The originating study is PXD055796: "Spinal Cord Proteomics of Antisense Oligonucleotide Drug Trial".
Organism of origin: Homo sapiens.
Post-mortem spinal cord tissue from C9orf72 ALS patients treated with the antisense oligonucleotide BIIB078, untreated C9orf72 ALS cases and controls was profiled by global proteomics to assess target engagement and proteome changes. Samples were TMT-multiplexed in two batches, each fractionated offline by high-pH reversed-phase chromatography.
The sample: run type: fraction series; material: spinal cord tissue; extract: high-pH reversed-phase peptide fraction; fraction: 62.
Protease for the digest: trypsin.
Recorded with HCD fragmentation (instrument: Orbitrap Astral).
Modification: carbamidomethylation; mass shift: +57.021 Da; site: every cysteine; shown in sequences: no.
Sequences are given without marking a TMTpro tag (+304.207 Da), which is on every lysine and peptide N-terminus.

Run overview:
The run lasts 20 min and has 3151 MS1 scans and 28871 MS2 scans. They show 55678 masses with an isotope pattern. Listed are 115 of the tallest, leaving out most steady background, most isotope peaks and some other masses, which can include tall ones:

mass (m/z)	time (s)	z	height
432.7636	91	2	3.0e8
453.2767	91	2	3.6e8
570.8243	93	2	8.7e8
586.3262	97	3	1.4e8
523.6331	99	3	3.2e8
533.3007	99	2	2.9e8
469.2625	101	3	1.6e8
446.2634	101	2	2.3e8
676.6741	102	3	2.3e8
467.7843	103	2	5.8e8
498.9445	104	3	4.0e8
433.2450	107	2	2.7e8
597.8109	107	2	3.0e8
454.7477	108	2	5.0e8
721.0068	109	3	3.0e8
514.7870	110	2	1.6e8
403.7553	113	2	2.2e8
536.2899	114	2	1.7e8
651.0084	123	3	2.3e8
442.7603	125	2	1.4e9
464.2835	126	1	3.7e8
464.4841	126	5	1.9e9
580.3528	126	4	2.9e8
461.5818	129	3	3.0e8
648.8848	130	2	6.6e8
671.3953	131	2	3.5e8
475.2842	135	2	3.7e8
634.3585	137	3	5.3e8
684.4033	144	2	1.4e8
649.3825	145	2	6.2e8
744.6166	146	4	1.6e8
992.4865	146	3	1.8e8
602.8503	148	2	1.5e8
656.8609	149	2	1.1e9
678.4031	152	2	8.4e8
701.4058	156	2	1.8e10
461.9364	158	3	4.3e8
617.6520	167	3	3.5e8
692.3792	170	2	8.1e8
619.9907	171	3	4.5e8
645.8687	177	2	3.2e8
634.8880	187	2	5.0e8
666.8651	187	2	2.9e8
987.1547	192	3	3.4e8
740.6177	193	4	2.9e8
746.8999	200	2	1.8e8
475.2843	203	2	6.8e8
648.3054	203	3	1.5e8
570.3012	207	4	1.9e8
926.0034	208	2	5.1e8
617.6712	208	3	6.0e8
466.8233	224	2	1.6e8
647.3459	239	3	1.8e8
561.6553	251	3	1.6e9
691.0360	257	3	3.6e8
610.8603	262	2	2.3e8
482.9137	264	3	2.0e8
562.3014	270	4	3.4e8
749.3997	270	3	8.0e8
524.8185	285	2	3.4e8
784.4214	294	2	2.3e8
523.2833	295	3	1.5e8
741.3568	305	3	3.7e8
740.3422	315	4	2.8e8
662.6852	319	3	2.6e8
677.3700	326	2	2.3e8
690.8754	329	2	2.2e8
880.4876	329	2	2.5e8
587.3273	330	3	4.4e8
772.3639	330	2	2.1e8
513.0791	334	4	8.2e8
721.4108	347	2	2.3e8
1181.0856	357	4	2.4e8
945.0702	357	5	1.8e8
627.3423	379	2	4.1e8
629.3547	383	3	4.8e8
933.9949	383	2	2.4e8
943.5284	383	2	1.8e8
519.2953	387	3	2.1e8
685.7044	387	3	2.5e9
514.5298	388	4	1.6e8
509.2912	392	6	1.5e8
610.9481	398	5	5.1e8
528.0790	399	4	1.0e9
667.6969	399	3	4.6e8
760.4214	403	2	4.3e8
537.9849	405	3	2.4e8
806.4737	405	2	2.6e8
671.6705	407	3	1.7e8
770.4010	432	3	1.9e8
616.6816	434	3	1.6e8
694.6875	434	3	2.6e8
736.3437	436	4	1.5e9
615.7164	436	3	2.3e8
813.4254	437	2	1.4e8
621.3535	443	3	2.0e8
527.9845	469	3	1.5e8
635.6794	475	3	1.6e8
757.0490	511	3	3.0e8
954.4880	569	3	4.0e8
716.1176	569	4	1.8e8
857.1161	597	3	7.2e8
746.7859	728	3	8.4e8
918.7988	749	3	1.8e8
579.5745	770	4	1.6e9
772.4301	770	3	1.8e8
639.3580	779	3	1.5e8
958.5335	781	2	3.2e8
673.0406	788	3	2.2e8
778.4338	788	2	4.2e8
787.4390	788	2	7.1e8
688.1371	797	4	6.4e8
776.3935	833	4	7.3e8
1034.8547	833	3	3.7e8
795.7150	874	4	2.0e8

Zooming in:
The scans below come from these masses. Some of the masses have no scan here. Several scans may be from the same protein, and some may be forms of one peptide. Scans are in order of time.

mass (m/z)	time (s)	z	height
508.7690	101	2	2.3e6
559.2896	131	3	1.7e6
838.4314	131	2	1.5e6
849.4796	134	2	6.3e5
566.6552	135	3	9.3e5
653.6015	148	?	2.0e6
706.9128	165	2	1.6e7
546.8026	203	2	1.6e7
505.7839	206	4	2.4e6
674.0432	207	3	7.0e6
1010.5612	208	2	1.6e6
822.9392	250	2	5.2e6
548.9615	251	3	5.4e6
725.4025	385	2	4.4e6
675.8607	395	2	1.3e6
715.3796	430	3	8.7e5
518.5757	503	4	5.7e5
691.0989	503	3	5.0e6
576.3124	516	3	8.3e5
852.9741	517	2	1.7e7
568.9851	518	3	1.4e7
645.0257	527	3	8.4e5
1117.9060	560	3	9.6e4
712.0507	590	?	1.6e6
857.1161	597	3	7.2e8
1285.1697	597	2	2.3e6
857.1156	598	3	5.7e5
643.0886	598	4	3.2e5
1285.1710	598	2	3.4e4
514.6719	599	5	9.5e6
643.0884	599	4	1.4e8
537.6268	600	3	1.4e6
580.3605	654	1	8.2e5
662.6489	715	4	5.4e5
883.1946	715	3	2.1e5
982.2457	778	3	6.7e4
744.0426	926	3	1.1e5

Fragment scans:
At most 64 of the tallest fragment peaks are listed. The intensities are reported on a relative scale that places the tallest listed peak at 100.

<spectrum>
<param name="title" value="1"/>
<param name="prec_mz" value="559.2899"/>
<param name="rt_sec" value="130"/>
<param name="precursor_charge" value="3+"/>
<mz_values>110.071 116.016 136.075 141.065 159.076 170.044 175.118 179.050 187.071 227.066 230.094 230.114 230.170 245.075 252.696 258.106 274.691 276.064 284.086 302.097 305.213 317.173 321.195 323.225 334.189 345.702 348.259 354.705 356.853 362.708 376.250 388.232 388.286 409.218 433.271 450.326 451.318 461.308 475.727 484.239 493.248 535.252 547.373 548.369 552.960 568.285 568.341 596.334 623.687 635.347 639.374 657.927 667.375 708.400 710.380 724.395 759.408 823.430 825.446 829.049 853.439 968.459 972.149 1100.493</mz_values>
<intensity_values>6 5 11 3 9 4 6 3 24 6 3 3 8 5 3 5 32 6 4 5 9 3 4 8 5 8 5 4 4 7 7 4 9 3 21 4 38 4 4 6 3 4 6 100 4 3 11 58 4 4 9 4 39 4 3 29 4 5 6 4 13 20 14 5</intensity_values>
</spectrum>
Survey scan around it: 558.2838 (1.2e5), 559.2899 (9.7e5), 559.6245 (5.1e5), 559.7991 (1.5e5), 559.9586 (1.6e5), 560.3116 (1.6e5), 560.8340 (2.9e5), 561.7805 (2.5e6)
Peptide matches:
#1 AGYAGEDCPK (99%)
What each peak is: immonium Y 136.075, int GE-CO 159.076, int GE 187.071, int ED-H2O 227.066, int ED 245.075, int AGE 258.106, y_2²⁺ 274.691, int DC 276.064, int GED-H2O 284.086, int GED 302.097, cleaved tag 305.213, a_1 348.259, y_3²⁺ 354.705, b_1 376.250, b_2 433.271, y_1 451.318, y_2 548.369, a_3 568.341, b_3 596.334, a_4 639.374, b_4 667.375, y_3 708.400, b_5 724.395, y_4 823.430, a_6 825.446, b_6 853.439, b_7 968.459

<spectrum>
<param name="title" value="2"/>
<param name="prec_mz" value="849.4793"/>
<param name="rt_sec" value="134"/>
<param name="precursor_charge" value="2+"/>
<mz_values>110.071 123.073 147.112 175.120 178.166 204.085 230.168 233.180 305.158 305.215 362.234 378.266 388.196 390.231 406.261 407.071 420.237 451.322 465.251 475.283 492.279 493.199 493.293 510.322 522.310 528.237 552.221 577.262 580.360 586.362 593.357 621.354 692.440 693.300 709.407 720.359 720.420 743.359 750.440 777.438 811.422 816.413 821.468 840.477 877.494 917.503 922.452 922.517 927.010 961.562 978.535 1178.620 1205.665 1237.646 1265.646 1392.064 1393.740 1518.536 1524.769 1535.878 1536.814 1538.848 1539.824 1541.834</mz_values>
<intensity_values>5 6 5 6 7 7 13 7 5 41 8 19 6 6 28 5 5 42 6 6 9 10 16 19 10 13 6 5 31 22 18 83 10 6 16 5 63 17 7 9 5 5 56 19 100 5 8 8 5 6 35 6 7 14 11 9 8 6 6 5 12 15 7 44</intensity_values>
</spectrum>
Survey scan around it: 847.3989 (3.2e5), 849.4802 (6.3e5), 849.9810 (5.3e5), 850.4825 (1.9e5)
Peptide matches:
#1 TSQVTPAEEK (99%)
What each peak is: cleaved tag 305.215, a_1 378.266, b_1 406.261, y_1 451.322, b_2-H2O 475.283, b_2 493.293, y_2 580.360, a_3 593.357, b_3 621.354, y_3 709.407, b_4 720.420, b_5 821.468, prec-H2O²⁺ 840.477, y_5 877.494, y_6 978.535, y_8 1205.665

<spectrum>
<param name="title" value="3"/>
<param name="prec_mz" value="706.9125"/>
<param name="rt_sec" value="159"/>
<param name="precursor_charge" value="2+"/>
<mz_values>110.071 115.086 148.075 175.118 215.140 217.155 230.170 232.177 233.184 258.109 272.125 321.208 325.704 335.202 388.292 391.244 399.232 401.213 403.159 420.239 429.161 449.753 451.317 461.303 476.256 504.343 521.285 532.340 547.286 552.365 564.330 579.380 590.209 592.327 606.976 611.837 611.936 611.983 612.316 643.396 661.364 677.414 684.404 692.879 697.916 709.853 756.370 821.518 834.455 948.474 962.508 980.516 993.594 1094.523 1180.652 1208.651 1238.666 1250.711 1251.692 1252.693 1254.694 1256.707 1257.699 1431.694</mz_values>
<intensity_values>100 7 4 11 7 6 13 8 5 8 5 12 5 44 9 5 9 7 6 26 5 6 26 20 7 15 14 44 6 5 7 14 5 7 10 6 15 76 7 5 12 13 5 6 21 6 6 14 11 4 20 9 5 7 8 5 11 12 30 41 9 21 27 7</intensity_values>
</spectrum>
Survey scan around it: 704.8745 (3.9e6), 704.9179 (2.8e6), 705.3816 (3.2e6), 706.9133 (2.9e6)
Peptide matches:
#1 DTALEQK (60%)
What each peak is: b_1 420.239, y_1 451.317, b_2 521.285, a_3 564.330, y_2 579.380, b_3 592.327, prec-H2O²⁺ 697.916, y_4 821.518, b_5 834.455, b_6 962.508, y_6 993.594

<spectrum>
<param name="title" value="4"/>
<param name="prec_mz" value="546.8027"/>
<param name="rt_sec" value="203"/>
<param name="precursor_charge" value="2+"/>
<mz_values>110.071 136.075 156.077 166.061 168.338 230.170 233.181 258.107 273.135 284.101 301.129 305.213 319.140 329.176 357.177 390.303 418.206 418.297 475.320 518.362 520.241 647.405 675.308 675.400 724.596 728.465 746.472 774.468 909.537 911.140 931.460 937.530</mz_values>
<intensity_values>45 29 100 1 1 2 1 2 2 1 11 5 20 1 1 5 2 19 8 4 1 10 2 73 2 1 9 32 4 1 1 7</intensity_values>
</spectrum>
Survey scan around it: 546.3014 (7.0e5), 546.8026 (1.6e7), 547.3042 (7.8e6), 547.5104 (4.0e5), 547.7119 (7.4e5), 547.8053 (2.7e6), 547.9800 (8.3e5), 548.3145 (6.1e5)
Peptide matches:
#1 IGAEVYH (65%)
#2 LGAEVYH (30%)
Leucine and isoleucine cannot be told apart here.
What each peak is (top candidate): immonium H 110.071, immonium Y 136.075, y_1 156.077, int GAE 258.107, y_2-H2O 301.129, cleaved tag 305.213, y_2 319.140, int GAEV 357.177, a_1 390.303, y_3 418.206, b_1 418.297, b_2 475.320, a_3 518.362, a_4 647.405, y_6 675.308, b_4 675.400, a_5 746.472, b_5 774.468, a_6 909.537, b_6 937.530

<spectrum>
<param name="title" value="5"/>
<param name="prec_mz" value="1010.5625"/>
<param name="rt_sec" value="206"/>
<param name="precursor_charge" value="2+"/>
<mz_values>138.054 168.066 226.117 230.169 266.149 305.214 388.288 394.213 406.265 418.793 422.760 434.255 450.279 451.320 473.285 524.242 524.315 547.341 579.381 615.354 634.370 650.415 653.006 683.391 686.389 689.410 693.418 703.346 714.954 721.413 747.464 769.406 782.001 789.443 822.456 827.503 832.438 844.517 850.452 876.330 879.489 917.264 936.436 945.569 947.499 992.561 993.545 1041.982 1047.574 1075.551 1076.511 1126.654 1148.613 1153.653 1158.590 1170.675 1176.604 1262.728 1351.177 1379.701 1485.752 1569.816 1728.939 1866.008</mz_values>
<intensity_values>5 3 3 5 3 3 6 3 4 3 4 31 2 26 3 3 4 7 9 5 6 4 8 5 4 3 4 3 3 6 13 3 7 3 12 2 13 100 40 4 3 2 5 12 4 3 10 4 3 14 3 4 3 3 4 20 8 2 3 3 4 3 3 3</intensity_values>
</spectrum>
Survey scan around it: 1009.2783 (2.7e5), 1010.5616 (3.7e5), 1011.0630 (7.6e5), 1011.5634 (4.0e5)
Peptide matches:
#1 ELSSEPQTPPAQK (99%)
What each peak is: int PQ 226.117, int PPA 266.149, cleaved tag 305.214, a_1 406.265, b_1 434.255, y_1 451.320, y_6²⁺ 473.285, b_2 547.341, y_2 579.381, b_3 634.370, y_3 650.415, b_4 721.413, y_4 747.464, a_5 822.456, y_5-NH3 827.503, b_5-H2O 832.438, y_5 844.517, b_5 850.452, y_6 945.569, b_6 947.499, b_7 1075.551, a_8 1148.613, y_8-NH3 1153.653, b_8-H2O 1158.590, y_8 1170.675, b_8 1176.604, b_12 1569.816

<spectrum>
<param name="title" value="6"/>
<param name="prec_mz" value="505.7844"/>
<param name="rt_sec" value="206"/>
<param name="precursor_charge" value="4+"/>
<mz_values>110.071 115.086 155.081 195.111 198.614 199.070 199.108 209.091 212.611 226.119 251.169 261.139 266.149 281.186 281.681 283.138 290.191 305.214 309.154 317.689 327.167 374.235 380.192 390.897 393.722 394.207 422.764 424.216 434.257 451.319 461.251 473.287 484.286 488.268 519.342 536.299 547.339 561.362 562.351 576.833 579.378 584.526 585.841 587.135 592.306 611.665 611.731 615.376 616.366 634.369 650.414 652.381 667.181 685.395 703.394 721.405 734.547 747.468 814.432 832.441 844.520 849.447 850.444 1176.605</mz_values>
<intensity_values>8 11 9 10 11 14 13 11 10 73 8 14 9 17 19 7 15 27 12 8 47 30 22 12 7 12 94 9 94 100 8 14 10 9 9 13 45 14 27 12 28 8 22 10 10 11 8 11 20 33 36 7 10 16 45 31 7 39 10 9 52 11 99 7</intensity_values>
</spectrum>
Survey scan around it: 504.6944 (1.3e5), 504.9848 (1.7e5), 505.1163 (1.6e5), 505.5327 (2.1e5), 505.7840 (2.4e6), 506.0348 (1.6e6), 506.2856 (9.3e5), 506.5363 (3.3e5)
The same neutral mass as scan 5, at another charge and at about the same time. The peaks in common include that scan's b_5, b_8, y_1, y_2, y_3, y_4, y_5 and y_6²⁺.
Peptide matches:
#1 ELSSEPQTPPAQK (99%)
What each peak is: int PP 195.111, int TP 199.108, int PQ 226.119, int PPA 266.149, y_2-NH3²⁺ 281.681, y_2²⁺ 290.191, cleaved tag 305.214, int PQT-H2O 309.154, int PQT 327.167, y_4²⁺ 374.235, int PPAQ 394.207, y_5²⁺ 422.764, int PQTP 424.216, b_1 434.257, y_1 451.319, y_6²⁺ 473.287, a_2 519.342, b_2 547.339, y_2-NH3 562.351, y_8-H2O²⁺ 576.833, y_2 579.378, y_8²⁺ 585.841, int PQTPPA 592.306, b_3-H2O 616.366, b_3 634.369, y_3 650.414, b_4-H2O 703.394, b_4 721.405, y_4 747.468, b_5-H2O 832.441, y_5 844.520, b_5 850.444, b_8 1176.605

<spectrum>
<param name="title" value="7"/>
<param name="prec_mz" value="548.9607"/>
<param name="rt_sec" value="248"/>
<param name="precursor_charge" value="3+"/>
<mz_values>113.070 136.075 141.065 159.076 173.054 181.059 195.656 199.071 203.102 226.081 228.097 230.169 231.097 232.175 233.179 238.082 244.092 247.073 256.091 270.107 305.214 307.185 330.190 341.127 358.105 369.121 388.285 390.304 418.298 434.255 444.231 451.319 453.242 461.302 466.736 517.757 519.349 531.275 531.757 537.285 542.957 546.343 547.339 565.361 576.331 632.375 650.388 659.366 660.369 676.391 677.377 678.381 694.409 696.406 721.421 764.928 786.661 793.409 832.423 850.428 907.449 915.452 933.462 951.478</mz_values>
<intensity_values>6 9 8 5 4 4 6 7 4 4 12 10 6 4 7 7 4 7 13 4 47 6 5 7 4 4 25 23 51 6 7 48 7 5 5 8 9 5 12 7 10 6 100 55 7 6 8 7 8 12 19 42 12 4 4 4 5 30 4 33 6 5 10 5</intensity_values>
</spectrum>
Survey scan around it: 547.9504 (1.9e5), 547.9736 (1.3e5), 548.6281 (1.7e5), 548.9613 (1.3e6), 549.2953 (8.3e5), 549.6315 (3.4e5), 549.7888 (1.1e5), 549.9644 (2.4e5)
Peptide matches:
#1 IEMDGTENK (99%)
What each peak is: int GT-H2O 141.065, int GT 159.076, int DG 173.054, int TE-CO 203.102, int EN-H2O 226.081, int TE 231.097, int EN 244.092, int MD 247.073, cleaved tag 305.214, a_1 390.304, b_1 418.298, y_1 451.319, a_2 519.349, prec-H2O³⁺ 542.957, b_2 547.339, y_2 565.361, a_3 650.388, b_3-H2O 660.369, y_3-H2O 676.391, y_3-NH3 677.377, b_3 678.381, y_3 694.409, b_4 793.409, b_5-H2O 832.423, b_5 850.428, b_6-H2O 933.462, b_6 951.478

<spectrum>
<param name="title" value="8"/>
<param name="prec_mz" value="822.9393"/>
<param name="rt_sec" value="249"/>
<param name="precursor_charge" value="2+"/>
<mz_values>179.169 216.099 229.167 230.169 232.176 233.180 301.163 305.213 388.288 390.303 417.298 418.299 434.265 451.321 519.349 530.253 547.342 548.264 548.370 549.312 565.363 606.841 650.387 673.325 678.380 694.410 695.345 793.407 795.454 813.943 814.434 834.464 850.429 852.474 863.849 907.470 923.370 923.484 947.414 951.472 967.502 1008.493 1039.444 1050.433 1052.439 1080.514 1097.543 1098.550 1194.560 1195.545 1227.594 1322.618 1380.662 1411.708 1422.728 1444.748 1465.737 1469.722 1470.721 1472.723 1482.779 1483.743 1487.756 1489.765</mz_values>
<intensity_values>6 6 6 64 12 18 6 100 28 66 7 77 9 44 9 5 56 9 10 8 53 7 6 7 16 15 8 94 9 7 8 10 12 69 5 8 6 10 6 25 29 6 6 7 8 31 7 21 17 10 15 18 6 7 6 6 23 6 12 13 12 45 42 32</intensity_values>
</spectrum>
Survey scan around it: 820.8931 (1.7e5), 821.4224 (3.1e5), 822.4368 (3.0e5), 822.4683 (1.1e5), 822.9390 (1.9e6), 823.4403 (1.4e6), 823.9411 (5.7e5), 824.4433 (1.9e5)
Same neutral mass as scan 7, in a different charge state and at about the same time. Recurring here: scan 7's b_2, b_3, b_4, b_5, b_6, y_1, y_2 and y_3.
Peptide matches:
#1 IEMDGTENK (99%)
What each peak is: cleaved tag 305.213, a_1 390.303, b_1 418.299, y_1 451.321, a_2 519.349, b_2 547.342, y_2 565.363, a_3 650.387, b_3 678.380, y_3 694.410, b_4 793.407, y_4 795.454, prec-H2O²⁺ 813.943, prec-NH3²⁺ 814.434, y_5-H2O 834.464, b_5 850.429, y_5 852.474, a_6 923.484, b_6 951.472, y_6 967.502, b_7 1080.514, y_7 1098.550, b_8 1194.560, y_8 1227.594

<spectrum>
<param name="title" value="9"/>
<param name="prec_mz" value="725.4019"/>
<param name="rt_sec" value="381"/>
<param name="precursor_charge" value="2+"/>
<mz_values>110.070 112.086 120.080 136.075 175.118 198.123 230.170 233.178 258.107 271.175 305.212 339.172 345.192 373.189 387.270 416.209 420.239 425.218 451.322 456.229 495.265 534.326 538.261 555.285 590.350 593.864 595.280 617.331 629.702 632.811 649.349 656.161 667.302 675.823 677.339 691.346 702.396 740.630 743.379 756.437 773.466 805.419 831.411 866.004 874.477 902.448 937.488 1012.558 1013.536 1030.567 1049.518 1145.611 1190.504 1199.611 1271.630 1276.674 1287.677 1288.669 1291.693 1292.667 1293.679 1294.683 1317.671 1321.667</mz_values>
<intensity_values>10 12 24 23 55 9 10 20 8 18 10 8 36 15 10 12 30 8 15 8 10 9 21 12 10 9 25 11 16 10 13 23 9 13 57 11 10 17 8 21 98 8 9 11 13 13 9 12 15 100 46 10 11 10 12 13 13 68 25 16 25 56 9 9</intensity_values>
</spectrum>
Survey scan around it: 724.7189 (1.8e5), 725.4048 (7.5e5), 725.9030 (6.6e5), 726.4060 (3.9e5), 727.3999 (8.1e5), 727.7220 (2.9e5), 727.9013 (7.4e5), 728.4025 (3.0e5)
Peptide matches:
#1 DQEPGAFIIR (99%)
What each peak is: immonium R-NH3 112.086, immonium F 120.080, y_1 175.118, int QE 258.107, y_2-NH3 271.175, cleaved tag 305.212, int PGAF 373.189, b_1 420.239, a_3 649.349, b_3 677.339, y_7-NH3 756.437, y_7 773.466, b_5 831.411, b_6 902.448, y_9-H2O 1012.558, y_9-NH3 1013.536, y_9 1030.567, b_7 1049.518

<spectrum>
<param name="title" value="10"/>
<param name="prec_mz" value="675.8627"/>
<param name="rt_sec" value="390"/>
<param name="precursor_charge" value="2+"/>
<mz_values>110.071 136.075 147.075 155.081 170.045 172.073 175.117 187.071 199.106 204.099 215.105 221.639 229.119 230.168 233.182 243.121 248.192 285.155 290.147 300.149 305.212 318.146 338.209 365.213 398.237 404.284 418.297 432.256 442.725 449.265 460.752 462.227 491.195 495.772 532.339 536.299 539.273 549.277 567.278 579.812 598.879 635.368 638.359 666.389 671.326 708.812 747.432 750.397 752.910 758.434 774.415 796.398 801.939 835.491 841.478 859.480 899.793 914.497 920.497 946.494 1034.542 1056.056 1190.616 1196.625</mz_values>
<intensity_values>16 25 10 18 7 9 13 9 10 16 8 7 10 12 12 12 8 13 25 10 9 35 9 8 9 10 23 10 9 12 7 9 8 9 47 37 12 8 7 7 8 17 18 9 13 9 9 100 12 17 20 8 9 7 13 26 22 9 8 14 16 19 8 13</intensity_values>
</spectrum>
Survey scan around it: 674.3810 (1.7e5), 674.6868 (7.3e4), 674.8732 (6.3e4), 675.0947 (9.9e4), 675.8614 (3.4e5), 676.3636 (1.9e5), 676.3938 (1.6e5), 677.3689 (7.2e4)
Peptide matches:
#1 GSSVDLGNLGQ (99%)
What each peak is: y_1 147.075, y_2-NH3 187.071, y_2 204.099, int LGN 285.155, cleaved tag 305.212, int LGNL 398.237, b_2 449.265, b_3 536.299, b_4 635.368, b_5 750.397, b_7 920.497, b_8 1034.542

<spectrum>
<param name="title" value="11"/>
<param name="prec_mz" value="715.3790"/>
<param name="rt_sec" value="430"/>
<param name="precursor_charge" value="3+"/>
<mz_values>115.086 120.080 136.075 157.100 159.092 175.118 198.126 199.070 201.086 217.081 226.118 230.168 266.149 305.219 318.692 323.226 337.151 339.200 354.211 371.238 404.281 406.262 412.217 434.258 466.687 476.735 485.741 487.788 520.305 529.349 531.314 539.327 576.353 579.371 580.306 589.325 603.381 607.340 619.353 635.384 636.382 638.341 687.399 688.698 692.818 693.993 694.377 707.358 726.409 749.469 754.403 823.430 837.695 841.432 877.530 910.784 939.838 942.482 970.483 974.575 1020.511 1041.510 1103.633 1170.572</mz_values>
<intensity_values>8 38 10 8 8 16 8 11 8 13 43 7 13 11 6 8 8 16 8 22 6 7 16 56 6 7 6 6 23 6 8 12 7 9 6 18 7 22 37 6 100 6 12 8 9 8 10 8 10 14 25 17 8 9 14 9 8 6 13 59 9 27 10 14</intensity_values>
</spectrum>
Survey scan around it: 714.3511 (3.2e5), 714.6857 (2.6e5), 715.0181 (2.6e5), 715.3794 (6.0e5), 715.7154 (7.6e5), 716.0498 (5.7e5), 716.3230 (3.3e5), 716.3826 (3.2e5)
Peptide matches:
#1 SQSFSEAEPQLPPAPVR (99%)
What each peak is: immonium F 120.080, y_1 175.118, int SE-H2O 199.070, int EA 201.086, int SE 217.081, int PQ 226.118, int PPA 266.149, y_6²⁺ 318.692, int PQL 339.200, y_3-NH3 354.211, y_3 371.238, y_9²⁺ 487.788, b_2 520.305, y_5 539.327, b_3-H2O 589.325, b_3 607.340, y_6-NH3 619.353, y_6 636.382, a_4 726.409, y_7 749.469, b_4 754.403, b_5-H2O 823.430, b_5 841.432, y_8 877.530, a_6 942.482, b_6 970.483, y_9 974.575, b_7 1041.510, y_10 1103.633, b_8 1170.572

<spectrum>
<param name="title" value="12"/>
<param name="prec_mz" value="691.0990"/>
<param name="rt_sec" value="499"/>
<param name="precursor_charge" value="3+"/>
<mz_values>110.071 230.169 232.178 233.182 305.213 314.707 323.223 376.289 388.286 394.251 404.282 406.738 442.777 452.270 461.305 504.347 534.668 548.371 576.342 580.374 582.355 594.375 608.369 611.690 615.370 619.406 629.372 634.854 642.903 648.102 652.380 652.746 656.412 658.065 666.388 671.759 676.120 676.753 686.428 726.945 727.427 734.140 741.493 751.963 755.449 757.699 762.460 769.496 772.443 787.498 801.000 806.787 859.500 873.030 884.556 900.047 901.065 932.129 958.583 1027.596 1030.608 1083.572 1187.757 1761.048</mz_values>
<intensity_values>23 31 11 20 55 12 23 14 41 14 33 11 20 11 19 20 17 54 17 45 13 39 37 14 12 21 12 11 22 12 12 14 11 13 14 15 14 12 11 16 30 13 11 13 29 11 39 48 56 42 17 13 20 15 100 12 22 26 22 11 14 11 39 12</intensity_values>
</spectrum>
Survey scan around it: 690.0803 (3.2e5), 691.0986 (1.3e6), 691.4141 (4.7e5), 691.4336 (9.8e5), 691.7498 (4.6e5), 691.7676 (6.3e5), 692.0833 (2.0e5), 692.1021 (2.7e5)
Peptide matches:
#1 VGFFKPPAAKP (99%)
What each peak is: cleaved tag 305.213, a_1 376.289, y_5²⁺ 394.251, b_1 404.282, y_6²⁺ 442.777, b_2 461.305, int AK 504.347, y_2 548.371, a_3 580.374, b_5²⁺ 594.375, b_3 608.369, y_3 619.406, b_6²⁺ 642.903, b_8²⁺ 726.945, b_4 755.449, b_9²⁺ 762.460, y_5 787.498, y_6 884.556, b_5 1187.757

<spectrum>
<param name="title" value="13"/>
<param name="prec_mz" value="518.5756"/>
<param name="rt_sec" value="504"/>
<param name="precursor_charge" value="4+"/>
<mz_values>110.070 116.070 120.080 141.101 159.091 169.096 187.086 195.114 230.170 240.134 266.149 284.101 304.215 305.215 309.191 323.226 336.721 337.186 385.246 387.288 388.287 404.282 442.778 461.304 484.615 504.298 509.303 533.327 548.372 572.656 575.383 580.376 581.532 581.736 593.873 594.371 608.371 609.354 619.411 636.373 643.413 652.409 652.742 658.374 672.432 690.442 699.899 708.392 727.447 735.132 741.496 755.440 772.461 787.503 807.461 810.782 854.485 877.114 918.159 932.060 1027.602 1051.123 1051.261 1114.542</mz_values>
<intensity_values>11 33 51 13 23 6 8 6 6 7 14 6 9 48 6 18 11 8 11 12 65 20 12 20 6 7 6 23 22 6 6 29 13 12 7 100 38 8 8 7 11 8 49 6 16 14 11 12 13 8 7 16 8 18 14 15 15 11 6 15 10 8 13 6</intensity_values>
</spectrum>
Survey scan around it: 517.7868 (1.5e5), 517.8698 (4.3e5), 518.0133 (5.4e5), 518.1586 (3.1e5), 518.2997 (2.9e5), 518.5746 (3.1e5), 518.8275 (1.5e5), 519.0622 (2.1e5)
The same neutral mass as scan 12, in a different charge state and at about the same time. Shared peaks include scan 12's b_2, b_3, b_4, b_5²⁺, y_2, y_3, y_5 and y_6²⁺.
Peptide matches:
#1 VGFFKPPAAKP (99%)
What each peak is: y_1 116.070, immonium F 120.080, int PA-CO 141.101, int PA 169.096, int PP 195.114, int PAA 240.134, int PPA 266.149, cleaved tag 305.215, int PPAA 337.186, b_1 404.282, y_6²⁺ 442.778, b_2 461.304, y_2 548.372, int AAK 575.383, a_3 580.376, b_5²⁺ 594.371, b_3 608.371, y_3 619.411, b_10³⁺ 652.742, y_4-H2O 672.432, y_4 690.442, a_4 727.447, b_4 755.440, y_5 787.503

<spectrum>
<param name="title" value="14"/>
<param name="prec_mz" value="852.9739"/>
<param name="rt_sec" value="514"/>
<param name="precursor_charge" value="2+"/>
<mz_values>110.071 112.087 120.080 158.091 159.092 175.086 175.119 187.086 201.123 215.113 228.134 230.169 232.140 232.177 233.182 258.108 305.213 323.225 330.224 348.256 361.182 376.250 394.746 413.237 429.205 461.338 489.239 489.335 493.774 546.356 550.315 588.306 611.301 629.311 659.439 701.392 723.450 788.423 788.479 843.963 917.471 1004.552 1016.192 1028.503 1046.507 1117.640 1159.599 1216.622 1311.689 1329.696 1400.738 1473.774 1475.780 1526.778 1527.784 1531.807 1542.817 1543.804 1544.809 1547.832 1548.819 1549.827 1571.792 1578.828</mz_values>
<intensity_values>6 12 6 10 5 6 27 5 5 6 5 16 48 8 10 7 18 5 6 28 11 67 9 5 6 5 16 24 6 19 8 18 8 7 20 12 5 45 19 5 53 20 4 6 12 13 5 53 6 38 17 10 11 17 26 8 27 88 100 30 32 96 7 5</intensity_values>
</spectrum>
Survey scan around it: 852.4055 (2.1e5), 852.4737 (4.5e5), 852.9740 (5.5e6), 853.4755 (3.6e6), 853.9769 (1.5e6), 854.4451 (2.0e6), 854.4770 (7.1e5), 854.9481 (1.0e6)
Peptide matches:
#1 ALGLEESLVQEGR (99%)
What each peak is: immonium R-NH3 112.087, y_1-NH3 158.091, y_1 175.119, int SL 201.123, y_2-NH3 215.113, int VQ 228.134, y_2 232.140, int QE 258.108, cleaved tag 305.213, a_1 348.256, y_3 361.182, b_1 376.250, int LGLE 413.237, a_2 461.338, y_4 489.239, b_2 489.335, b_3 546.356, y_5 588.306, b_4 659.439, y_6 701.392, y_7 788.423, b_5 788.479, prec-H2O²⁺ 843.963, y_8 917.471, b_7 1004.552, y_9-H2O 1028.503, y_9 1046.507, b_8 1117.640, y_10 1159.599, y_11 1216.622, y_12-H2O 1311.689, y_12 1329.696

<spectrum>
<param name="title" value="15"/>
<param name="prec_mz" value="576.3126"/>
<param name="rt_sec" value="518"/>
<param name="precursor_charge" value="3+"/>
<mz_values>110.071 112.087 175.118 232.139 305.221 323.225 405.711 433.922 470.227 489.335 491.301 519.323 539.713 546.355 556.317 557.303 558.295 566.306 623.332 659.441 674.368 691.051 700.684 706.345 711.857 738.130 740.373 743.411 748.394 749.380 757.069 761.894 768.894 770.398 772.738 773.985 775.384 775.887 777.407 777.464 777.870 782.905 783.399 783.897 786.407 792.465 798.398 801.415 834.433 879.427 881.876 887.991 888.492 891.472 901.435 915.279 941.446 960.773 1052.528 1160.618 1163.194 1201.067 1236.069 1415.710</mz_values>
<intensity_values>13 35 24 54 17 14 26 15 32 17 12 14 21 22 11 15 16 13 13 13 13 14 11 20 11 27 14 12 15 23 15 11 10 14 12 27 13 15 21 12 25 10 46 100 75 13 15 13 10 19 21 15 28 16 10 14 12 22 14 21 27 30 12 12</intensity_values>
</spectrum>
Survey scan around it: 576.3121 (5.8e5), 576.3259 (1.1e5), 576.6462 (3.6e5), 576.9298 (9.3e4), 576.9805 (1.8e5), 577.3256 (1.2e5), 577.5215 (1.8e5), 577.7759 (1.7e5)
Compared with scan 14, the neutral mass is about 21.98 Da heavier. Shared peaks include that scan's b_2, b_3, b_4, y_1 and y_2.
Peptide matches:
#1 ALGLEESLVQEGR, carrying a sodium ion in place of a proton (+21.982 Da) at an undetermined site (90%)
What each peak is: immonium R-NH3 112.087, y_1 175.118, y_2 232.139, y_7²⁺ 405.711, y_8²⁺ 470.227, b_2 489.335, b_3 546.355, b_4 659.441, y_6-NH3 706.345

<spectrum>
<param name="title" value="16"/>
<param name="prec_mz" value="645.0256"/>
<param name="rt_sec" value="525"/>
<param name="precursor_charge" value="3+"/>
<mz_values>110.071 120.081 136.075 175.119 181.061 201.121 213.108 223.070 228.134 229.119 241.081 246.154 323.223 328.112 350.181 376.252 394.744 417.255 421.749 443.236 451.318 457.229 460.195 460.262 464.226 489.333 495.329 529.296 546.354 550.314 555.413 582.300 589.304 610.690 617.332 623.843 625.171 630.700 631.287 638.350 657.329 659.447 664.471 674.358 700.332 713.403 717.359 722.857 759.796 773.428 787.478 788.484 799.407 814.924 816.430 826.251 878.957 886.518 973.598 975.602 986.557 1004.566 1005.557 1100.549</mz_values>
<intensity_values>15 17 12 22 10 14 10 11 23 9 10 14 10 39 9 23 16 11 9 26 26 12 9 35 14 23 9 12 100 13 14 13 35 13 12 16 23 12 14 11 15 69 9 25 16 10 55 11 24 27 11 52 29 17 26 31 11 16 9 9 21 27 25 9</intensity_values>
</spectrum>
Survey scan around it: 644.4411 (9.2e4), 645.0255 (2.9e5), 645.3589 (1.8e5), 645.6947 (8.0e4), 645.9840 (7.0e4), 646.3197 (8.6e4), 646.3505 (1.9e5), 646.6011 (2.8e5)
Relative to scan 14, this peptide measures about 228.12 Da heavier. Recurring here: that scan's b_1, b_2, b_3, b_4, b_5, b_7 and y_1. Moved by the same mass: that scan's y_2 to 460.262 (y_4 here), y_3 to 589.304 (y_5 here), y_4 to 717.359 (y_6 here), y_5 to 816.430 (y_7 here).
Peptide matches:
#1 ALGLEESLVQEGR(cit)AR (90%)
What each peak is: y_1 175.119, int SL 201.121, int VQ 228.134, y_2 246.154, y_6-H2O²⁺ 350.181, b_1 376.252, y_4-NH3 443.236, y_4 460.262, b_2 489.333, b_3 546.354, y_5 589.304, b_4 659.447, y_6-NH3 700.332, y_6 717.359, b_5 788.484, y_7-NH3 799.407, y_7 816.430, b_7-H2O 986.557, b_7 1004.566

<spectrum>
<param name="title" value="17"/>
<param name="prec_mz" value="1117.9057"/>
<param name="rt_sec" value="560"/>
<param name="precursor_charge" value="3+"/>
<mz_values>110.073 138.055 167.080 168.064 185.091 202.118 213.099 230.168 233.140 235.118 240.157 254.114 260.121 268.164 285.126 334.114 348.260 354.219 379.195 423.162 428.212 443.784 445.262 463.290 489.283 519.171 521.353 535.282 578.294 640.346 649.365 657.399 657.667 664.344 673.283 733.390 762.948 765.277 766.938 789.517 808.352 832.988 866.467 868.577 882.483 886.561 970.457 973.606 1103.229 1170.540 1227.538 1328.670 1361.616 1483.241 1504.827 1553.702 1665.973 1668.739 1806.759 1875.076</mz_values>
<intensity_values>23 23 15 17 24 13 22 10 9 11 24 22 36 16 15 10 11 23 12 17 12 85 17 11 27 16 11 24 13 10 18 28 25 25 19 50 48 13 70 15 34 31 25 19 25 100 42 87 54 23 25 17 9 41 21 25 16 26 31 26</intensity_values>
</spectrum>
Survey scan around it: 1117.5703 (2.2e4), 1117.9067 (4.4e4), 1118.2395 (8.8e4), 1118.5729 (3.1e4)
Peptide matches:
#1 EAFEEMEGTSPSSPPPSGVRSPPGLAK isolated at M+2 (30%)
#2 LFMEVCRNCSAVLCCRMAPLQK (5%)
The evidence is split between these peptides.
What each peak is (top candidate): int PGL 268.164, int SPPP 379.195, y_6²⁺ 443.784, int EEME 519.171, int PPPSGV 535.282, y_5 789.517, y_6 886.561, y_7 973.606, b_7 1170.540, b_8 1227.538, b_13-H2O 1668.739

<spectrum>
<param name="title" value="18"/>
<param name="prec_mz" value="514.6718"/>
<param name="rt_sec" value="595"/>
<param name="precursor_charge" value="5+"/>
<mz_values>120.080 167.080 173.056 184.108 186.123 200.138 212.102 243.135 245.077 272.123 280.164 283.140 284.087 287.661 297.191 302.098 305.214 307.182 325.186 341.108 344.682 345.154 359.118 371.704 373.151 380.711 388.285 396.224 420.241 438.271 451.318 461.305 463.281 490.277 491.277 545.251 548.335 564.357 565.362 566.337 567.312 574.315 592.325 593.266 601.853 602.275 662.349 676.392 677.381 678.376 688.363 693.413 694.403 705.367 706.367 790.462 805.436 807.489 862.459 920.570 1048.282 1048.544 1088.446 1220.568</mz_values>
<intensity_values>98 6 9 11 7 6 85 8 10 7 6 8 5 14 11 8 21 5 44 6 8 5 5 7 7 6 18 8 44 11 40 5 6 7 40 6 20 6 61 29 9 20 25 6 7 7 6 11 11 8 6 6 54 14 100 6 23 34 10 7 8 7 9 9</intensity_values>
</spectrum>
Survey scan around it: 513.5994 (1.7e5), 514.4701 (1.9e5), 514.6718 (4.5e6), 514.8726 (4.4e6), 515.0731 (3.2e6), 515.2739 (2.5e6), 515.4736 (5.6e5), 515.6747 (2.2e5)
Peptide matches:
#1 DATNVGDEGGFAPNILENK (99%)
What each peak is: immonium F 120.080, int GD 173.056, int PN-CO 184.108, int PN 212.102, int LE 243.135, int DE 245.077, int VGD 272.123, int APN 283.140, int GDE-H2O 284.087, int GDE 302.098, cleaved tag 305.214, int PNI 325.186, int GDEG 359.118, int APNI 396.224, b_1 420.241, int PNIL 438.271, y_1 451.318, a_2 463.281, b_2 491.277, y_2-NH3 548.335, y_2 565.362, y_7²⁺ 566.337, int PNILE 567.312, b_3-H2O 574.315, b_3 592.325, y_8²⁺ 601.853, y_3-H2O 676.392, y_3-NH3 677.381, a_4 678.376, b_4-H2O 688.363, y_3 694.403, b_4 706.367, y_4-NH3 790.462, b_5 805.436, y_4 807.489, b_6 862.459, y_5 920.570, b_10 1220.568

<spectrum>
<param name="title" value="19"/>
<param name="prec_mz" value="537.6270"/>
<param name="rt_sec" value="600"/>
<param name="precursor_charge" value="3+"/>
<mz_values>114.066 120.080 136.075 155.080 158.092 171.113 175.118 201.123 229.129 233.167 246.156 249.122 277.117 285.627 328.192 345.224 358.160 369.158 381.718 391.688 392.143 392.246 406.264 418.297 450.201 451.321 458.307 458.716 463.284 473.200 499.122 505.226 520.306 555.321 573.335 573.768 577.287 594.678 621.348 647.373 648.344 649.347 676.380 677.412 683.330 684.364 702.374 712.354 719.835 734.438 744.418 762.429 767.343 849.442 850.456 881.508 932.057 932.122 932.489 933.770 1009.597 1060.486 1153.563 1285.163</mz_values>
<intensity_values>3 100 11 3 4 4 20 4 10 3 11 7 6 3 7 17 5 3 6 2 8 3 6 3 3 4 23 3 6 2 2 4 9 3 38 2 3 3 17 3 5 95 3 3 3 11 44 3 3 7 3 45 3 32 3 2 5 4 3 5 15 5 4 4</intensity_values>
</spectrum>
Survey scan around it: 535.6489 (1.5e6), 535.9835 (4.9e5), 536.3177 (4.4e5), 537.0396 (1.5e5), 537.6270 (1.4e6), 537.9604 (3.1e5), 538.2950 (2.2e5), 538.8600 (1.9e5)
Peptide matches:
#1 TGGELFEDIVAR (99%)
What each peak is: immonium F 120.080, y_1-NH3 158.092, int VA 171.113, y_1 175.118, y_2-NH3 229.129, y_2 246.156, int FE-CO 249.122, int FE 277.117, y_3 345.224, int EDI 358.160, int FED 392.143, b_1 406.264, y_4 458.307, b_2 463.284, int LFED 505.226, b_3 520.306, y_5-H2O 555.321, y_5 573.335, a_4 621.348, b_4 649.347, y_6-H2O 684.364, y_6 702.374, a_5 734.438, b_5-H2O 744.418, b_5 762.429, y_7 849.442, b_8 1153.563

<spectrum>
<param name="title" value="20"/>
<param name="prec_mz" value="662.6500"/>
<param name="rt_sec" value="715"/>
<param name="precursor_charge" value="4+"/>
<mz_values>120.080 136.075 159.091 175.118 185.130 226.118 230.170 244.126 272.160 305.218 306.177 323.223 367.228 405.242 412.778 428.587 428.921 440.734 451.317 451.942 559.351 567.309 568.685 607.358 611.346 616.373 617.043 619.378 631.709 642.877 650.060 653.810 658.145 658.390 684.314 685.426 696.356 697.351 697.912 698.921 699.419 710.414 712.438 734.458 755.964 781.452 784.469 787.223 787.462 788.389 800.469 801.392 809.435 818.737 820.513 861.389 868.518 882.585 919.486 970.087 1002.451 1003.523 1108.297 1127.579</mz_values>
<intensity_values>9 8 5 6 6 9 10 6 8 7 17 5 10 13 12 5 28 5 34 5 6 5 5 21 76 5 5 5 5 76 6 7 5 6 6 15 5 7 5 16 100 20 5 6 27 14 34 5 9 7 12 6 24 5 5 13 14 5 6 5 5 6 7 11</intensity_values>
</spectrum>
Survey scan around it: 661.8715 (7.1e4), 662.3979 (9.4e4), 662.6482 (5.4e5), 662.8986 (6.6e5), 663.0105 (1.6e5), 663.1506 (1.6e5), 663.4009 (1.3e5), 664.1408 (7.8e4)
Peptide matches:
#1 SKFGANAILGVSLAVCK (99%)
What each peak is: immonium F 120.080, int GVS-H2O 226.118, int GVS 244.126, int SLA 272.160, y_2²⁺ 306.177, b_2²⁺ 412.778, y_1 451.317, b_6²⁺ 607.358, y_2 611.346, b_7²⁺ 642.877, prec-H2O⁴⁺ 658.145, prec-NH3⁴⁺ 658.390, b_8²⁺ 699.419, y_3 710.414, b_9²⁺ 755.964, y_4 781.452, b_10²⁺ 784.469, b_12-H2O²⁺ 868.518

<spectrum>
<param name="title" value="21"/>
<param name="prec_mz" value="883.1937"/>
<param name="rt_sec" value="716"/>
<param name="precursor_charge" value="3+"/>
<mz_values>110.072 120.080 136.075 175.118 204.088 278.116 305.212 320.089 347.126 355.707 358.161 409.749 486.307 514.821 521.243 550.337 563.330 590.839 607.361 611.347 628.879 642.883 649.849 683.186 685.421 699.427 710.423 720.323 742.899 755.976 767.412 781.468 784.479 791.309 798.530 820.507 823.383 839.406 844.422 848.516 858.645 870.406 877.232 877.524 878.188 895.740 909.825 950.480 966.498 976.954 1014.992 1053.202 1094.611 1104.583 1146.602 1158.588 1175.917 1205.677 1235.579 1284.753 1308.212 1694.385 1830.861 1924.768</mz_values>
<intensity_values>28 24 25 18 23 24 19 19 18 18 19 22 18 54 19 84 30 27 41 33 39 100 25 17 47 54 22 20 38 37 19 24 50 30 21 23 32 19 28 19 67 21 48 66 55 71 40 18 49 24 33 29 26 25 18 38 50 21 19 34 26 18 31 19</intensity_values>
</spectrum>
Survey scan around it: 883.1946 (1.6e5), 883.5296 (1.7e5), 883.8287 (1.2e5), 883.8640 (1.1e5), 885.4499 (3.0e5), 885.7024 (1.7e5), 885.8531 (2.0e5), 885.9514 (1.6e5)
The same neutral mass as scan 20, at another charge and at about the same time. Shared peaks include scan 20's b_6²⁺, b_7²⁺, b_8²⁺, b_9²⁺, b_10²⁺, y_2, y_3 and y_4.
Peptide matches:
#1 SKFGANAILGVSLAVCK (99%)
What each peak is: immonium F 120.080, cleaved tag 305.212, y_3²⁺ 355.707, b_3²⁺ 486.307, b_4²⁺ 514.821, b_5²⁺ 550.337, b_6²⁺ 607.361, y_2 611.347, b_7²⁺ 642.883, b_8²⁺ 699.427, y_3 710.423, b_9²⁺ 755.976, y_4 781.468, b_10²⁺ 784.479, b_12²⁺ 877.524, b_7 1284.753

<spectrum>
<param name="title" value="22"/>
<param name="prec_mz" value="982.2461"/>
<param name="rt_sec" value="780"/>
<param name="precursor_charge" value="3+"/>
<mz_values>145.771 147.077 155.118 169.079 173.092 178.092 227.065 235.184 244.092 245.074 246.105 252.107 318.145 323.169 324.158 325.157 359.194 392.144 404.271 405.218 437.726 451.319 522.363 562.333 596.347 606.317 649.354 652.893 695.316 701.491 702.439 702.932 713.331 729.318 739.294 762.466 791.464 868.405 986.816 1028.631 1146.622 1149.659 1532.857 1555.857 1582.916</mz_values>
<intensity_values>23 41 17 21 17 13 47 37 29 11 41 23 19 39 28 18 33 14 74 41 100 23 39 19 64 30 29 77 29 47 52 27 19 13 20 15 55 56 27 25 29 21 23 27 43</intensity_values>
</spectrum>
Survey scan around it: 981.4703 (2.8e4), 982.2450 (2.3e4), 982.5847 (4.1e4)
Peptide matches:
#1 KGFSYLVTGVTTVGVAYAAK (70%)
What each peak is: y_1 451.319, y_2 522.363, b_5²⁺ 596.347, b_6²⁺ 652.893, b_7²⁺ 702.439, b_4 1028.631

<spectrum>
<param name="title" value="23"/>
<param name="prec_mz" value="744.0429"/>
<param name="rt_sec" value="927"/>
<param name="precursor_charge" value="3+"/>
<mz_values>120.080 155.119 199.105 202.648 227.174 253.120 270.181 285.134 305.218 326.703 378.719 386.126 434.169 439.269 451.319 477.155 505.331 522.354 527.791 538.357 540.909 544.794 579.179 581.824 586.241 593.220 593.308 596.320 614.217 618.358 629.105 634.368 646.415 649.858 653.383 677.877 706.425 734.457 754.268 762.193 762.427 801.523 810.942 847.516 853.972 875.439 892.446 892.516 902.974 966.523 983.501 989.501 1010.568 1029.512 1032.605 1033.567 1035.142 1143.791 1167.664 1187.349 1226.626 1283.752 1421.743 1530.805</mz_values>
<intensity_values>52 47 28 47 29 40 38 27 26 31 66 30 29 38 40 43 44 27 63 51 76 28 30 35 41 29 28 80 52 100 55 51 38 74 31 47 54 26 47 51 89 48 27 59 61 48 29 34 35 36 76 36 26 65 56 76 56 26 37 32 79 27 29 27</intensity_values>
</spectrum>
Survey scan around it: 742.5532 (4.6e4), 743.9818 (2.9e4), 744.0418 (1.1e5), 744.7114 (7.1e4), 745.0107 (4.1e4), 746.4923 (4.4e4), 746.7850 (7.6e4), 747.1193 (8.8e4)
Peptide matches:
#1 VTEQLIEAINNGDFEAY (35%)
What each peak is: immonium F 120.080, y_2 253.120, b_2 505.331, b_3 634.368, b_4 762.427, b_9-H2O 1283.752

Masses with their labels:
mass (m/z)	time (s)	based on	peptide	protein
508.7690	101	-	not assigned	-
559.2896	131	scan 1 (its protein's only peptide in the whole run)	AGYAGEDCPK	ACTL6A (or a close relative) (rests on one peptide)
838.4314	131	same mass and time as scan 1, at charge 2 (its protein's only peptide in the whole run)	AGYAGEDCPK	ACTL6A (or a close relative) (rests on one peptide)
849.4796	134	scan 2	TSQVTPAEEK	MAP1A
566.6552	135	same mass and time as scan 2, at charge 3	TSQVTPAEEK	MAP1A
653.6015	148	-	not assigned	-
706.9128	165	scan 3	DTALEQK (uncertain)	MAP1A, if the peptide is right
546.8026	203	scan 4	IGAEVYH (I or L uncertain)	ENO1 (or a close relative)
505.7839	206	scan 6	ELSSEPQTPPAQK	MAP1A
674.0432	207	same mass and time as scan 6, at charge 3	ELSSEPQTPPAQK	MAP1A
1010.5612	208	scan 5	ELSSEPQTPPAQK	MAP1A
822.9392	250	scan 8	IEMDGTENK	ENO1
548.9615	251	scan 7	IEMDGTENK	ENO1
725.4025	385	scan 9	DQEPGAFIIR	TNS1
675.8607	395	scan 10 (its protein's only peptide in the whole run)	GSSVDLGNLGQ	PRKAR2A (rests on one peptide)
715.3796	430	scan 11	SQSFSEAEPQLPPAPVR	TNS1
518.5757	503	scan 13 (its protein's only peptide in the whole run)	VGFFKPPAAKP	FAM210B (rests on one peptide)
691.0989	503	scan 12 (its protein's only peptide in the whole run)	VGFFKPPAAKP	FAM210B (rests on one peptide)
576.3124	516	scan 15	ALGLEESLVQEGR with a sodium ion in place of a proton (+21.982 Da); the site is not settled	MAP1A
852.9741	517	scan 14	ALGLEESLVQEGR	MAP1A
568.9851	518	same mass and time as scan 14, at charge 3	ALGLEESLVQEGR	MAP1A
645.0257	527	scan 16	ALGLEESLVQEGR(cit)AR	MAP1A
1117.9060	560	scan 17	EAFEEMEGTSPSSPPPSGVRSPPGLAK isolated at M+2 (only a guess)	TNS1, if the peptide is right
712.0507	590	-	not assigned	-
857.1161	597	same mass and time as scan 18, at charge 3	DATNVGDEGGFAPNILENK	ENO1
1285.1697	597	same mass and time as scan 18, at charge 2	DATNVGDEGGFAPNILENK	ENO1
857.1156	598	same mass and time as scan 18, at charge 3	DATNVGDEGGFAPNILENK	ENO1
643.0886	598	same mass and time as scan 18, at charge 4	DATNVGDEGGFAPNILENK	ENO1
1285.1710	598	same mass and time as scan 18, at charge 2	DATNVGDEGGFAPNILENK	ENO1
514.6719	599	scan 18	DATNVGDEGGFAPNILENK	ENO1
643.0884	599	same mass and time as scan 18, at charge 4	DATNVGDEGGFAPNILENK	ENO1
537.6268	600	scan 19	TGGELFEDIVAR	CAMK2D (or a close relative)
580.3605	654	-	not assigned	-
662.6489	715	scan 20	SKFGANAILGVSLAVCK	ENO1 (or a close relative)
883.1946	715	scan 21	SKFGANAILGVSLAVCK	ENO1 (or a close relative)
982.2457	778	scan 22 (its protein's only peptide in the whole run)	KGFSYLVTGVTTVGVAYAAK (uncertain)	UQCRFS1 (or a close relative), if the peptide is right (rests on one peptide)
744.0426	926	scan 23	VTEQLIEAINNGDFEAY (only a guess)	CAMK2D, if the peptide is right

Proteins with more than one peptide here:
- Scans 2, 5, 6, 14, 15 and 16: 4 peptides of Microtubule-associated protein 1A (MAP1A, P78559). These scans cover residues 497-509, 1620-1634 and 2651-2660 of its 2803 residues. Scan 3 may belong here too.
- Scans 4, 7, 8, 18, 20 and 21: 4 peptides of Alpha-enolase (ENO1, P06733). These scans cover residues 95-120, 184-190 and 203-221 of its 434 residues. 2 of the peptides could also come from a close relative.
- Scans 9 and 11: 2 peptides of Tensin-1 (TNS1, Q9HBL0). These scans cover residues 744-760 and 1583-1592 of its 1839 residues. Scan 17 may belong here too.